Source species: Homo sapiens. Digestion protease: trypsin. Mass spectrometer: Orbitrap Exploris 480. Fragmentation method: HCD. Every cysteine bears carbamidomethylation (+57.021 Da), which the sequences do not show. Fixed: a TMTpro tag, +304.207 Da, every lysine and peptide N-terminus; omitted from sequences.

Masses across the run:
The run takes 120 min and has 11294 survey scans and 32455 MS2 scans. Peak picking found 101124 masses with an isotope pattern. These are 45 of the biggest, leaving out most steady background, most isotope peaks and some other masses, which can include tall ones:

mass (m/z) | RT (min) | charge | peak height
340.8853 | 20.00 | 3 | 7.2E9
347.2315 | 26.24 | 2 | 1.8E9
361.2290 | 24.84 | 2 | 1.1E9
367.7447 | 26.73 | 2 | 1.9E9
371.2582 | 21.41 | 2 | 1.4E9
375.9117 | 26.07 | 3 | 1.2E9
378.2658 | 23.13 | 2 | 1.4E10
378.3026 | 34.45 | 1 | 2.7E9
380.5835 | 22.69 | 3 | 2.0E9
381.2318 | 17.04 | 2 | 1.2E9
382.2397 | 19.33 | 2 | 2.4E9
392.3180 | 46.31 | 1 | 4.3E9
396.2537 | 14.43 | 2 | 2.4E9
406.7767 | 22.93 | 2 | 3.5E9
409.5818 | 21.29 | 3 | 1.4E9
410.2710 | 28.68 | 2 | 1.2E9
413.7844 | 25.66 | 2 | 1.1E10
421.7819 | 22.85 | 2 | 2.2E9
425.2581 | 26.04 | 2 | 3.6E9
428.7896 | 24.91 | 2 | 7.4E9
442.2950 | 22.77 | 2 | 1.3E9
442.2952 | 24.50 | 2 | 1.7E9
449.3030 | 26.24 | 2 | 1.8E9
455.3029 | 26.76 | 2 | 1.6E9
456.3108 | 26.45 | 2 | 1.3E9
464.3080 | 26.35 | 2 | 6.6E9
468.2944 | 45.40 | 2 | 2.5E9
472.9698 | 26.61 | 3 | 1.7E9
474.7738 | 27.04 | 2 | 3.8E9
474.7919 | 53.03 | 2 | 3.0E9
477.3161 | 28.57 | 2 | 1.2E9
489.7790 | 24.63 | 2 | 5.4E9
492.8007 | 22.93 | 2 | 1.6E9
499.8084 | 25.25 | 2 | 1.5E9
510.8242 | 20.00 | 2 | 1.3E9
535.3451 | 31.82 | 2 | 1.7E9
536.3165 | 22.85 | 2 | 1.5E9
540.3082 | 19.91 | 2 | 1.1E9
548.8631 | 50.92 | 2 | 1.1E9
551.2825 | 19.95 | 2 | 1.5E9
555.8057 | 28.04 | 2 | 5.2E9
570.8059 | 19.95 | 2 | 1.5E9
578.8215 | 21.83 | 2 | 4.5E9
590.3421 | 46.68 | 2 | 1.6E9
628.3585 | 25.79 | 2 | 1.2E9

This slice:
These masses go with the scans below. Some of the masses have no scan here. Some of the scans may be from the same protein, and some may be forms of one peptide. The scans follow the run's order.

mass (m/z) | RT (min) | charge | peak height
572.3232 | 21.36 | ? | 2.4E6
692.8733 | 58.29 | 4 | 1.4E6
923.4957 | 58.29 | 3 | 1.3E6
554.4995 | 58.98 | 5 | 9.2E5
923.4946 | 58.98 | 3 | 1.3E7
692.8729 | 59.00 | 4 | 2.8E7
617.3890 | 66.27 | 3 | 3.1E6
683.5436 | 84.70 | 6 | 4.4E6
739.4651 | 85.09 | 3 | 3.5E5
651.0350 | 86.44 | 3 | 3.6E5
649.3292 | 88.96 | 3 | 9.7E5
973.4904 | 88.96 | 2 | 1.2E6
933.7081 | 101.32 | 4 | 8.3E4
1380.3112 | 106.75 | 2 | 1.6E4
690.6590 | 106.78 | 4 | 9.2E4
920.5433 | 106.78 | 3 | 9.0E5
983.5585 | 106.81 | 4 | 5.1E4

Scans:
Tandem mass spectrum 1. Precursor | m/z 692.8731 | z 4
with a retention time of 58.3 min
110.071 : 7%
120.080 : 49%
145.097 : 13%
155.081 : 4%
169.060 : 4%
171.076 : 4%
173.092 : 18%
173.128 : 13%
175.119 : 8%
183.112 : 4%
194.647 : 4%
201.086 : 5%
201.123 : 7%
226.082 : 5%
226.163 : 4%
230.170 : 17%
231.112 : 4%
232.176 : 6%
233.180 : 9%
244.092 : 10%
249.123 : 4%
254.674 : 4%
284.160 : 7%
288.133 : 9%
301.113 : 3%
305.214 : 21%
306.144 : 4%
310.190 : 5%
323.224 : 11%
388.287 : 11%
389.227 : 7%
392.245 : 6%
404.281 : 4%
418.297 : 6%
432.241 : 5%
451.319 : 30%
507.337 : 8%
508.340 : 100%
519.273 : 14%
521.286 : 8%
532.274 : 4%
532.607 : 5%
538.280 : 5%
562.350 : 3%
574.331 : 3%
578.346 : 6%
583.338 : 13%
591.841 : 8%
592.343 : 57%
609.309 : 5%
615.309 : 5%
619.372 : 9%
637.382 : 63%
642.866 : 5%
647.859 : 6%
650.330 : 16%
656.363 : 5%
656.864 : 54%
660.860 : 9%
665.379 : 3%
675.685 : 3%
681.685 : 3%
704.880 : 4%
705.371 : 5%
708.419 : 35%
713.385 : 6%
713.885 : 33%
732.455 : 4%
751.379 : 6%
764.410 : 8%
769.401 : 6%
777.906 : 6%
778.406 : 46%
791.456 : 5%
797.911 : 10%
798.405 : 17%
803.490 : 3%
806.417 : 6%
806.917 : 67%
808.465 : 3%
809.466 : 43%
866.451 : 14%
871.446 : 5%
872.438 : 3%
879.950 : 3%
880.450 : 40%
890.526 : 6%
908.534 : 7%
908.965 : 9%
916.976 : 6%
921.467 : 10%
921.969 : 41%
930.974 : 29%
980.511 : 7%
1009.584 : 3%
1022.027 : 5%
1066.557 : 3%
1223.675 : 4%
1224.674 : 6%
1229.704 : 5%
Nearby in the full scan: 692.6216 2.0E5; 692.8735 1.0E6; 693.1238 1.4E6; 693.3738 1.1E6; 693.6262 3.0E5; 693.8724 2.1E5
Possible identities:
1. SEETKENEGFTVTAEGK 99%
Source protein: Complement C3 (C3, P01024)
Peak labels: 120.080 (imm(F)), 145.097 (internal-TA-28), 155.081 (internal-TA-18), 173.092 (internal-TA), 173.128 (internal-TV-28), 183.112 (internal-TV-18), 201.086 (internal-AE), 201.123 (internal-TV), 226.082 (internal-EN-18), 226.163 (y1^2), 231.112 (internal-FT-18), 244.092 (internal-EN), 249.123 (internal-FT), 254.674 (y2^2), 288.133 (internal-GFT-18), 301.113 (internal-NEG), 305.214 (tag ion), 306.144 (internal-GFT), 310.190 (y3-18^2), 392.245 (b1), 451.319 (y1), 508.340 (y2), 521.286 (b2), 562.350 (internal-KE), 583.338 (b5-18^2), 592.343 (b5^2), 619.372 (y3-18), 637.382 (y3), 647.859 (b6-18^2), 650.330 (b3), 656.864 (b6^2), 704.880 (b7-18^2), 705.371 (b7-17^2), 708.419 (y4), 713.885 (b7^2), 751.379 (b4), 769.401 (b8-18^2), 778.406 (b8^2), 791.456 (y5-18), 797.911 (b9-18^2), 798.405 (b9-17^2), 806.917 (b9^2), 809.466 (y5), 871.446 (b10-18^2), 880.450 (b10^2), 890.526 (y6-18), 908.534 (y6), 921.969 (b11-18^2), 930.974 (b11^2), 980.511 (b12^2), 1009.584 (y7), 1022.027 (b13-18^2), 1066.557 (b14^2)

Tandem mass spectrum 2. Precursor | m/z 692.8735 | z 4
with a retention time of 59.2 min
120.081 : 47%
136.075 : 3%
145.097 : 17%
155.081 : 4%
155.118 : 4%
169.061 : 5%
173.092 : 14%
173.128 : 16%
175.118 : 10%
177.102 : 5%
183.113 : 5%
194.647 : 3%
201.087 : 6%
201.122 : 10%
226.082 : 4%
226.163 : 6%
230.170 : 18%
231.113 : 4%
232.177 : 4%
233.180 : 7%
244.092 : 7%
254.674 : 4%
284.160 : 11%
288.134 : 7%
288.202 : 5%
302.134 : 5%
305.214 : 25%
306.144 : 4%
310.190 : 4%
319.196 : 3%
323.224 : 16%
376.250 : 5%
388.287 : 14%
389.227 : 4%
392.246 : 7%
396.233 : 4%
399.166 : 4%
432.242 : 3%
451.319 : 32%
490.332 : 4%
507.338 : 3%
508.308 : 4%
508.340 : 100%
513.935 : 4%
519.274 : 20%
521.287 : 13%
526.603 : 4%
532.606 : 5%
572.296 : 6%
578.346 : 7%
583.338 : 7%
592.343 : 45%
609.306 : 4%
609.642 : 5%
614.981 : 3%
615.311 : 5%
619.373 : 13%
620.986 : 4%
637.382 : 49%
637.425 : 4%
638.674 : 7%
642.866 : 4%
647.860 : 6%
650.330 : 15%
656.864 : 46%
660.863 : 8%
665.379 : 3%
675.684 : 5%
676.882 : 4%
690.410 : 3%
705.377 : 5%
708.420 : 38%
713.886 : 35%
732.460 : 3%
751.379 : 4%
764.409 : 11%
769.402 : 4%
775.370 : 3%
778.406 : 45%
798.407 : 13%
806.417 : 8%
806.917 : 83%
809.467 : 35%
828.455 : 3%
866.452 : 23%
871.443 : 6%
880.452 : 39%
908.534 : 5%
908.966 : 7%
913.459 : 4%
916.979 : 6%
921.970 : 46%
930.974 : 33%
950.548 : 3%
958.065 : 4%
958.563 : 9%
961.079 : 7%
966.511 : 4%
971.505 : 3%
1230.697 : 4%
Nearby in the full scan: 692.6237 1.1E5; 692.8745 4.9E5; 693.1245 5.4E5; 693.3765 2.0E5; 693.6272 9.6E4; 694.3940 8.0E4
The same precursor as scan 1. Recurring here: that scan's y1, y1^2, y2, y2^2, y3, y4, y5 and y6.
Possible identities:
1. SEETKENEGFTVTAEGK 99%
Source protein: Complement C3 (C3, P01024)
Peak labels: 120.081 (imm(F)), 145.097 (internal-TA-28), 155.081 (internal-TA-18), 173.092 (internal-TA), 173.128 (internal-TV-28), 183.113 (internal-TV-18), 201.087 (internal-AE), 201.122 (internal-TV), 226.082 (internal-EN-18), 226.163 (y1^2), 244.092 (internal-EN), 254.674 (y2^2), 288.134 (internal-GFT-18), 302.134 (internal-TAE), 305.214 (tag ion), 306.144 (internal-GFT), 310.190 (y3-18^2), 319.196 (y3^2), 392.246 (b1), 396.233 (y5-18^2), 451.319 (y1), 490.332 (y2-18), 508.340 (y2), 521.287 (b2), 583.338 (b5-18^2), 592.343 (b5^2), 619.373 (y3-18), 637.382 (y3), 647.860 (b6-18^2), 650.330 (b3), 656.864 (b6^2), 690.410 (y4-18), 705.377 (b7-17^2), 708.420 (y4), 713.886 (b7^2), 751.379 (b4), 769.402 (b8-18^2), 778.406 (b8^2), 798.407 (b9-17^2), 806.917 (b9^2), 809.467 (y5), 871.443 (b10-18^2), 880.452 (b10^2), 908.534 (y6), 921.970 (b11-18^2), 930.974 (b11^2), 971.505 (b12-18^2)

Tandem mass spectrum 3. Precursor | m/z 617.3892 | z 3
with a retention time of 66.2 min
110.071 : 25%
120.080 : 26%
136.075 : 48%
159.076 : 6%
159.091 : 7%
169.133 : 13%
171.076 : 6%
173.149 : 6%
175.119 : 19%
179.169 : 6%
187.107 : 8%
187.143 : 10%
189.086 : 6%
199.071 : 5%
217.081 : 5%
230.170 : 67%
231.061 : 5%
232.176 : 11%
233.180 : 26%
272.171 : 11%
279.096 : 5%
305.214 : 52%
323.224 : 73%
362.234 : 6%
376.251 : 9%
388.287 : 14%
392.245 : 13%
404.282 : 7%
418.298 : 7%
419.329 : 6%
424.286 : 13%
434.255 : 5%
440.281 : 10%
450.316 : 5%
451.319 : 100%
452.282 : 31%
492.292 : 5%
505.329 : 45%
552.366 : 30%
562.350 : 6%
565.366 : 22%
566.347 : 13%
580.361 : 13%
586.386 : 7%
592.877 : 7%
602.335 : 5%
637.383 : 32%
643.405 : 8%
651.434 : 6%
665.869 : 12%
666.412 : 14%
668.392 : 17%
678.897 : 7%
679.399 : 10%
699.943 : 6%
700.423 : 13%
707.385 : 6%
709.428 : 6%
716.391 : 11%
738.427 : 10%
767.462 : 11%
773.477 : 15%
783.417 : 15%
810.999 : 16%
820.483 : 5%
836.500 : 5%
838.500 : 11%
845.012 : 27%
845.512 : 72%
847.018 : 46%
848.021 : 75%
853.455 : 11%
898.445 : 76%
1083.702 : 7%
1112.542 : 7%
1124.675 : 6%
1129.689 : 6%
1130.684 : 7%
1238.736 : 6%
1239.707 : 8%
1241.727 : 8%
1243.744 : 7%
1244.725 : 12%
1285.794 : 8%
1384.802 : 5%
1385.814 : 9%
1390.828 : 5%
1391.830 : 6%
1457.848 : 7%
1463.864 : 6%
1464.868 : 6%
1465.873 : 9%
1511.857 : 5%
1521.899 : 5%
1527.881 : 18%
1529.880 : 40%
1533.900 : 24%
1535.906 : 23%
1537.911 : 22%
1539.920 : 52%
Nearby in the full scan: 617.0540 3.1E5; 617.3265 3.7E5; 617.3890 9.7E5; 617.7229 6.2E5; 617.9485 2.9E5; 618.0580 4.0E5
Possible identities: unidentified

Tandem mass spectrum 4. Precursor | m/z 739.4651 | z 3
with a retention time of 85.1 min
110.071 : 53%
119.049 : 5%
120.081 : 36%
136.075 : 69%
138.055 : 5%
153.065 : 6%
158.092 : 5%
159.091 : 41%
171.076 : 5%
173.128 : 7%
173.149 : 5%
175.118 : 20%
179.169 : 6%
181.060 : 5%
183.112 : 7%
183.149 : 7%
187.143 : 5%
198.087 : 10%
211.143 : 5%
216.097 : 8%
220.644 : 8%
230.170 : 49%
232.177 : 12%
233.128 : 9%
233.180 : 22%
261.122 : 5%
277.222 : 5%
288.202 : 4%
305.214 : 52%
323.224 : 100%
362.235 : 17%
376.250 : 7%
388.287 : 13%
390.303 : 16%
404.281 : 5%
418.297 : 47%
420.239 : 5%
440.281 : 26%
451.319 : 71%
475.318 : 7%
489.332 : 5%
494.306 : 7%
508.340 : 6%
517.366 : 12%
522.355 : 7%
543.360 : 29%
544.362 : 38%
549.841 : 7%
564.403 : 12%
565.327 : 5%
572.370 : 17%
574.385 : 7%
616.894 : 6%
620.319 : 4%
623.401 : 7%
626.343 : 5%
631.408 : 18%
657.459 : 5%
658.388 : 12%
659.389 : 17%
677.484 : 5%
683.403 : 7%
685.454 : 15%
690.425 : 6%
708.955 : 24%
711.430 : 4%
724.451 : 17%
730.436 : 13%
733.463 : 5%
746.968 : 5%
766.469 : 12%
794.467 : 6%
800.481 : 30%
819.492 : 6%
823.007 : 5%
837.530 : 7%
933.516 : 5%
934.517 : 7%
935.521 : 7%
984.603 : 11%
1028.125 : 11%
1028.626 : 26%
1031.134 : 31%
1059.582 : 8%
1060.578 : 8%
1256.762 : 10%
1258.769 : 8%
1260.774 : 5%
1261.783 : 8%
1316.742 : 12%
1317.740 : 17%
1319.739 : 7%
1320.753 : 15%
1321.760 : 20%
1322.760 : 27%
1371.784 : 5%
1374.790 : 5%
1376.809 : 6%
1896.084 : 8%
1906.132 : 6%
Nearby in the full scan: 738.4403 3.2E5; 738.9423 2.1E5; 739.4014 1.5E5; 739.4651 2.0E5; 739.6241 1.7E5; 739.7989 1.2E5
Possible identities:
1. GPLLN[Deamidated]KFLTTAK 99%
Source protein: Complement C3 (C3, P01024)
Peak labels: 120.081 (imm(F)), 305.214 (tag ion), 362.235 (b1), 451.319 (y1), 522.355 (y2), 572.370 (b3), 616.894 (b6^2), 623.401 (y3), 657.459 (a4), 685.454 (b4), 690.425 (b7^2), 708.955 (y7^2), 724.451 (y4), 733.463 (precursor-18^3), 746.968 (b8^2), 766.469 (y8^2), 800.481 (b5), 823.007 (y9^2), 837.530 (y5), 984.603 (y6)

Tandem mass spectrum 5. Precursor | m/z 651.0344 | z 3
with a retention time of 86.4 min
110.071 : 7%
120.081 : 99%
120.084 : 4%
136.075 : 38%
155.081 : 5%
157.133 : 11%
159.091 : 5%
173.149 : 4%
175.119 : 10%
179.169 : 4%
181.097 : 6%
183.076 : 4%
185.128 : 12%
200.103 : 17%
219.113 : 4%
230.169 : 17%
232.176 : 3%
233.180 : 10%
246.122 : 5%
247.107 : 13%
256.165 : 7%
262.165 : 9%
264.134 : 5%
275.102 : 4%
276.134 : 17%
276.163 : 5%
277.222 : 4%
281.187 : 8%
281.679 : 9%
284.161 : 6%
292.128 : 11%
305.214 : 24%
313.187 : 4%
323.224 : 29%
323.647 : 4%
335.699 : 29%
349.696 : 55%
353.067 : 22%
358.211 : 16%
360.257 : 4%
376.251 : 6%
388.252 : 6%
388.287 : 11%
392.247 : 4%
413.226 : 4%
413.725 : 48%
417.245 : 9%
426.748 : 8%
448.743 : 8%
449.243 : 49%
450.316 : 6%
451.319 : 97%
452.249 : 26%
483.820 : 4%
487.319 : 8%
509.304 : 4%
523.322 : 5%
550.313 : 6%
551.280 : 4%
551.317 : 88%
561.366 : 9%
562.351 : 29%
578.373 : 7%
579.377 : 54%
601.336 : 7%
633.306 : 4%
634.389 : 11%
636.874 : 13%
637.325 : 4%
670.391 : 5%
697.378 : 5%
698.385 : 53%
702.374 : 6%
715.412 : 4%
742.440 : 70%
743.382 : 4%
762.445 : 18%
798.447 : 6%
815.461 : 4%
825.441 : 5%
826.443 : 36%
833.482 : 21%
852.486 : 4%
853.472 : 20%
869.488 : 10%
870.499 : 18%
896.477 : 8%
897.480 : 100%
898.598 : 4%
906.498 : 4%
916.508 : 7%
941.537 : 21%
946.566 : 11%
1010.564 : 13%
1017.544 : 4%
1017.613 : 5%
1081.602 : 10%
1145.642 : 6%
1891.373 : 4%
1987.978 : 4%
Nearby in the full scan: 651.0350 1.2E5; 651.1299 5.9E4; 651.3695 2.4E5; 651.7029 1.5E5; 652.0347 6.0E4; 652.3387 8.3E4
Possible identities:
1. M[Oxidation]VFQALAQYQK 99%
Source protein: Complement C3 (C3, P01024)
Peak labels: 120.081 (imm(F)), 136.075 (imm(Y)), 157.133 (internal-AL-28), 185.128 (internal-AL), 200.103 (internal-QA), 256.165 (internal-ALA), 264.134 (internal-QY-28), 276.134 (internal-FQ), 281.679 (y2-17^2), 292.128 (internal-QY), 305.214 (tag ion), 313.187 (internal-QAL), 451.319 (y1), 452.249 (b1), 487.319 (b2-64), 523.322 (a2), 551.317 (b2), 561.366 (y2-18), 562.351 (y2-17), 579.377 (y2), 634.389 (b3-64), 670.391 (a3), 698.385 (b3), 742.440 (y3), 762.445 (b4-64), 798.447 (a4), 826.443 (b4), 833.482 (b5-64), 852.486 (y4-18), 853.472 (y4-17), 869.488 (a5), 870.499 (y4), 897.480 (b5), 941.537 (y5), 946.566 (b6-64), 1010.564 (b6), 1081.602 (b7)

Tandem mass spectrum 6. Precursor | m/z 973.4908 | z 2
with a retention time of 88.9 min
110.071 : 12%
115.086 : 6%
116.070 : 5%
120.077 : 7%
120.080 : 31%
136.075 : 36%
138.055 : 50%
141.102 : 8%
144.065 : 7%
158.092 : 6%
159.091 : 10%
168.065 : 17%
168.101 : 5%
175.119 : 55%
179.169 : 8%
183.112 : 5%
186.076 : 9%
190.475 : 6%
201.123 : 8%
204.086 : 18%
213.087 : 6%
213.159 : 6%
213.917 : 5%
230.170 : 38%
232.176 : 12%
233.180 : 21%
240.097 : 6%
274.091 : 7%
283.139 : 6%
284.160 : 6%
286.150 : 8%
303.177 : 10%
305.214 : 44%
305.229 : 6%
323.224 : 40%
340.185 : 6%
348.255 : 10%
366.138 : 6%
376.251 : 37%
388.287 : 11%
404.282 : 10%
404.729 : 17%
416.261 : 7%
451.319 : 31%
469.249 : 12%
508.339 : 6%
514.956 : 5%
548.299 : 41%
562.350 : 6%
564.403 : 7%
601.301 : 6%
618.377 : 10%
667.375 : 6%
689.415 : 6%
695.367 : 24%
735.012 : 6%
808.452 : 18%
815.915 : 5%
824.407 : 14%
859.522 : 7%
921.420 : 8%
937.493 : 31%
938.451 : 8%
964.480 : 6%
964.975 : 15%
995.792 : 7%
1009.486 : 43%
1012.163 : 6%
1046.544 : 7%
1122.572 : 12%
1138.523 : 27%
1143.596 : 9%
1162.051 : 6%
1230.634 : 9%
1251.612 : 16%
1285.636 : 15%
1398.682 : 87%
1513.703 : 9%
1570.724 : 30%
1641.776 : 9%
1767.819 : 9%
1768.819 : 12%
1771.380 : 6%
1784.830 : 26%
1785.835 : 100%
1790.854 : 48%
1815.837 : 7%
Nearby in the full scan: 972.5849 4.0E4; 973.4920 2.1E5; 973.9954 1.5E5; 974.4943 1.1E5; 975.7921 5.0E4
Possible identities:
1. AGDFLEANYMNLQR 99%
Source protein: Complement C3 (C3, P01024)
Peak labels: 120.080 (imm(F)), 136.075 (imm(Y)), 158.092 (y1-17), 175.119 (y1), 286.150 (y2-17), 303.177 (y2), 305.214 (tag ion), 348.255 (a1), 376.251 (b1), 416.261 (y3), 548.299 (b3), 667.375 (a4), 695.367 (b4), 808.452 (b5), 824.407 (y6), 921.420 (y7-17), 937.493 (b6), 938.451 (y7), 964.480 (precursor-18^2), 964.975 (precursor-17^2), 1009.486 (y8), 1122.572 (b8), 1138.523 (y9), 1251.612 (y10), 1285.636 (b9), 1398.682 (y11), 1513.703 (y12), 1570.724 (y13)

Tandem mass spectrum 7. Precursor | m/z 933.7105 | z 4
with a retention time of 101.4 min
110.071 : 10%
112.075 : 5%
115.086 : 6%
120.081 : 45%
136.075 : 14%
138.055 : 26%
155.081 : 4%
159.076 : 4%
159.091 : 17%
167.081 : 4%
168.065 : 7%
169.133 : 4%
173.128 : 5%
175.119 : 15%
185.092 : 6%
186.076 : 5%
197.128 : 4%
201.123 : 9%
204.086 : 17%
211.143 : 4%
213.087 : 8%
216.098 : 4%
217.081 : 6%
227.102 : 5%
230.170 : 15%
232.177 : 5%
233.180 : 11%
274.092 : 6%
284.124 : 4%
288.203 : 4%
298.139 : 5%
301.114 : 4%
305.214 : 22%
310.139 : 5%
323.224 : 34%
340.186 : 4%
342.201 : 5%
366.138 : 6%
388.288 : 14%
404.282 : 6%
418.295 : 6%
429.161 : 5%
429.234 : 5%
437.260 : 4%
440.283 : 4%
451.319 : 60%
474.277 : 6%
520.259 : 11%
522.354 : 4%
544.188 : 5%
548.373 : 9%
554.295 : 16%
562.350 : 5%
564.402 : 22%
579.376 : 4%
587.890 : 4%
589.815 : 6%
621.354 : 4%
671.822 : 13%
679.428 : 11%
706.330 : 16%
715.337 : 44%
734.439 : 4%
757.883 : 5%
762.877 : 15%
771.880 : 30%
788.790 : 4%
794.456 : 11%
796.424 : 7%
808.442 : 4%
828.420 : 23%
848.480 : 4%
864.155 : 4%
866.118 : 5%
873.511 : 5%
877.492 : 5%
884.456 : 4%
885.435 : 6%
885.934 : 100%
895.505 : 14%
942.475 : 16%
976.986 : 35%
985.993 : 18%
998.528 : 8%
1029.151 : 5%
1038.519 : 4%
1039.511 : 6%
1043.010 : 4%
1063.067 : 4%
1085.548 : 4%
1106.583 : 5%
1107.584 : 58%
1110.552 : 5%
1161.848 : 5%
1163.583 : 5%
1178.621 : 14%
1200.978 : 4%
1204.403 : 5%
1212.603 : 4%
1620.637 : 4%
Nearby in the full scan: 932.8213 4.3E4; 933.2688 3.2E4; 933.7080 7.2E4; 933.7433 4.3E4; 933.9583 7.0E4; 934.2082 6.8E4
Possible identities:
1. YRGDQDATMSILDISMM[Oxidation]TGFAPDTDDLK 50%
2. YRGDQDATMSILDISM[Oxidation]MTGFAPDTDDLK 40%
Source protein: Complement C3 (C3, P01024)
Peak labels, taking the likeliest candidate: 120.081 (imm(F)), 136.075 (imm(Y)), 159.076 (internal-TG), 173.128 (internal-SI-28), 185.092 (internal-PD-28), 201.123 (internal-SI), 213.087 (internal-PD), 217.081 (internal-DT), 284.124 (internal-APD), 301.114 (internal-GDQ), 305.214 (tag ion), 342.201 (internal-ILD), 429.161 (internal-PDTD), 429.234 (internal-SILD), 440.283 (a1), 451.319 (y1), 520.259 (b6^2), 544.188 (internal-PDTDD), 554.295 (y7^2), 564.402 (y2), 589.815 (y8^2), 671.822 (b9^2), 679.428 (y3), 706.330 (b10-18^2), 715.337 (b10^2), 762.877 (b11-18^2), 771.880 (b11^2), 794.456 (y4), 796.424 (b4), 828.420 (b12^2), 877.492 (y5-18), 885.934 (b13^2), 895.505 (y5), 942.475 (b14^2), 976.986 (b15-18^2), 985.993 (b15^2), 1039.511 (b6), 1107.584 (y7), 1110.552 (b7), 1178.621 (y8)

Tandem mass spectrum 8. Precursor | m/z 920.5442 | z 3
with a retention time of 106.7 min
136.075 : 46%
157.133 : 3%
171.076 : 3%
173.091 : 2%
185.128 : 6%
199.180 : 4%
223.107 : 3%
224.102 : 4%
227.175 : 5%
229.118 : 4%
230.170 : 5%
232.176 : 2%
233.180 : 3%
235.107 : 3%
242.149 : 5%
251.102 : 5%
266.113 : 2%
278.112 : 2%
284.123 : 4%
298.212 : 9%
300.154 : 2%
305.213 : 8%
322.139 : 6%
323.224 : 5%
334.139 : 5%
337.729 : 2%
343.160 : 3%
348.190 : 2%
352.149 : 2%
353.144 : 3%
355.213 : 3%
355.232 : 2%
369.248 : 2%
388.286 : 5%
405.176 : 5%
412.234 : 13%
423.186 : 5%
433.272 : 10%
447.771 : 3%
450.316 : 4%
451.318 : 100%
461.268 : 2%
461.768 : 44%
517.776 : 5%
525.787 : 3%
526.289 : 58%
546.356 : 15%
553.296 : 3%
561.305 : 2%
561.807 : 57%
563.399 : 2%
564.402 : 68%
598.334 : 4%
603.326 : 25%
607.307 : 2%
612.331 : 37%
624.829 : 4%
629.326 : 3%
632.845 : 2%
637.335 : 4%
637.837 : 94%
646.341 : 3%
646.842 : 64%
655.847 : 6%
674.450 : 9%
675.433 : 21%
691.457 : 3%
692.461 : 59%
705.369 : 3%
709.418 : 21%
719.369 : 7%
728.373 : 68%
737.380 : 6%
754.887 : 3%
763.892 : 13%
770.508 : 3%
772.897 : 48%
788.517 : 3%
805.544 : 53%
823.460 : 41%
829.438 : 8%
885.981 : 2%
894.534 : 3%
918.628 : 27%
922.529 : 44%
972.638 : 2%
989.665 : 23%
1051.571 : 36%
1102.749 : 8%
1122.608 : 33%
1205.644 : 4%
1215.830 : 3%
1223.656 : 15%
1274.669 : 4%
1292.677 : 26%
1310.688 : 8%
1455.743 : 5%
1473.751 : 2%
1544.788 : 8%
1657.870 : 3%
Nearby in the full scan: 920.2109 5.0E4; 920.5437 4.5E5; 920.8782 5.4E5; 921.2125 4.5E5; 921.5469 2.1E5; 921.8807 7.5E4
Possible identities:
1. QLYNVEATSYALLALLQLK 99%
Source protein: Complement C3 (C3, P01024)
Peak labels: 136.075 (imm(Y)), 157.133 (internal-AL-28), 173.091 (internal-AT), 185.128 (internal-AL), 199.180 (internal-LL-28), 223.107 (internal-SY-28), 227.175 (internal-LL), 229.118 (internal-VE), 235.107 (internal-YA), 242.149 (internal-LQ), 251.102 (internal-SY), 278.112 (internal-YN), 298.212 (internal-ALL), 300.154 (internal-VEA), 305.213 (tag ion), 322.139 (internal-SYA), 334.139 (internal-TSY-18), 343.160 (internal-NVE), 348.190 (internal-YAL), 352.149 (internal-TSY), 355.232 (internal-LLQ), 369.248 (internal-ALLA), 423.186 (internal-ATSY), 433.272 (b1), 451.318 (y1), 546.356 (b2), 564.402 (y2), 674.450 (y3-18), 675.433 (y3-17), 692.461 (y3), 709.418 (b3), 788.517 (y4-17), 805.544 (y4), 823.460 (b4), 894.534 (a5), 918.628 (y5), 922.529 (b5), 972.638 (y6-17), 989.665 (y6), 1051.571 (b6), 1102.749 (y7), 1122.608 (b7), 1205.644 (b8-18), 1215.830 (y8), 1223.656 (b8), 1292.677 (b9-18), 1310.688 (b9), 1455.743 (b10-18), 1473.751 (b10), 1544.788 (b11), 1657.870 (b12)

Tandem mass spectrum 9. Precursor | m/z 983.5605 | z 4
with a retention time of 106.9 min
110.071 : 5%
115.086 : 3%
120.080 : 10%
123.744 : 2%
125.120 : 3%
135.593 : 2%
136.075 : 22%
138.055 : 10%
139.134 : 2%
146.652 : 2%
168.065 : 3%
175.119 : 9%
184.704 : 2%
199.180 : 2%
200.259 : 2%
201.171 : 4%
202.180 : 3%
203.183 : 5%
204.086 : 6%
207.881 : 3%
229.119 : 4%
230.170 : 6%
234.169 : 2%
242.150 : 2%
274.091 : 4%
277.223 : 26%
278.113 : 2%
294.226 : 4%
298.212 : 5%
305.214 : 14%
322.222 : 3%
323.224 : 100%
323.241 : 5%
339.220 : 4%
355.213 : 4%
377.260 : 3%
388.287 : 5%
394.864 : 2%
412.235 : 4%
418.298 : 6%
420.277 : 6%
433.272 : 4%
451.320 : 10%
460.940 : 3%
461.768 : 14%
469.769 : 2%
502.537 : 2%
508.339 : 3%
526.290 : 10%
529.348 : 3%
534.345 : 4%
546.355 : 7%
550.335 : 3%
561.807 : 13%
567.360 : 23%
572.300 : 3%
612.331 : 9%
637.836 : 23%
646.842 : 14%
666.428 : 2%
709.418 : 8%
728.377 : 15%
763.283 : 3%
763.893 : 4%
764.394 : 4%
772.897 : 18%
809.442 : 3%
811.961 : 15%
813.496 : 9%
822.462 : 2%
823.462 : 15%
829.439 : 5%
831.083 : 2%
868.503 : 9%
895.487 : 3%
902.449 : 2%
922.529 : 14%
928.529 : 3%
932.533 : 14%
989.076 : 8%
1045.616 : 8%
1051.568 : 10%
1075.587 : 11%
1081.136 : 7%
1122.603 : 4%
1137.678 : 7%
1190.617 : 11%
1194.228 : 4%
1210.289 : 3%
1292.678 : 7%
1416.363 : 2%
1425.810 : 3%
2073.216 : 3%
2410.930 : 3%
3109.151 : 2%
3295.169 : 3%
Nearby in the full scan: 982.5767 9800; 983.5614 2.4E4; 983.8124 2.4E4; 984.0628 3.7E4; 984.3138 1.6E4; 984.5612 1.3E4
Relative to scan 8, this peptide measures about 1171.60 Da heavier. The peaks in common include that scan's b1, b2, b3, b4, b5, b6 and b7.
Possible identities:
1. QLYNVEATSYALLALLQLKDFDFVPPVVR 99%
Source protein: Complement C3 (C3, P01024)
Peak labels: 120.080 (imm(F)), 136.075 (imm(Y)), 175.119 (y1), 298.212 (internal-ALL), 305.214 (tag ion), 433.272 (b1), 546.355 (b2), 550.335 (y5-17), 567.360 (y5), 666.428 (y6), 709.418 (b3), 811.961 (y11^2), 813.496 (y7), 823.462 (b4), 868.503 (y12^2), 922.529 (b5), 928.529 (y8), 932.533 (y13^2), 989.076 (y14^2), 1045.616 (y15^2), 1051.568 (b6), 1075.587 (y9), 1081.136 (y16^2), 1122.603 (b7), 1137.678 (y17^2), 1190.617 (y10), 1194.228 (y18^2), 1292.678 (b9-18), 2073.216 (y15-17)

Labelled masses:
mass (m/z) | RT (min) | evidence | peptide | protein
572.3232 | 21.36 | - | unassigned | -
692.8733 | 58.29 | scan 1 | SEETKENEGFTVTAEGK | C3
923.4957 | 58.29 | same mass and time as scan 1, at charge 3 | SEETKENEGFTVTAEGK | C3
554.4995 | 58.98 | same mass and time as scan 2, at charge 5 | SEETKENEGFTVTAEGK | C3
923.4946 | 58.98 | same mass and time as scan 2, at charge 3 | SEETKENEGFTVTAEGK | C3
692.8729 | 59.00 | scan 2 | SEETKENEGFTVTAEGK | C3
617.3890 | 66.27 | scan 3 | unassigned | -
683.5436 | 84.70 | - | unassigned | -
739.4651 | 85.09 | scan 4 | GPLLN[Deamidated]KFLTTAK | C3
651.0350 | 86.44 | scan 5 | M[Oxidation]VFQALAQYQK | C3
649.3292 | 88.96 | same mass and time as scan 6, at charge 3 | AGDFLEANYMNLQR | C3
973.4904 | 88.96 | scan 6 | AGDFLEANYMNLQR | C3
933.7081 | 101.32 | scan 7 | YRGDQDATMSILDISMM[Oxidation]TGFAPDTDDLK (site uncertain) | C3
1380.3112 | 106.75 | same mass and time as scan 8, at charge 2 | QLYNVEATSYALLALLQLK | C3
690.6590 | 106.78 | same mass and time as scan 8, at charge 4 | QLYNVEATSYALLALLQLK | C3
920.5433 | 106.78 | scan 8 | QLYNVEATSYALLALLQLK | C3
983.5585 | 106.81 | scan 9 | QLYNVEATSYALLALLQLKDFDFVPPVVR | C3

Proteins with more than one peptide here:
- Scans 1, 2, 4, 5, 6, 7, 8 and 9: 7 peptides of Complement C3 (C3, P01024). These scans cover residues 1172-1185, 1204-1215, 1226-1254, 1274-1284, 1321-1337 and 1392-1419 of its 1663 residues.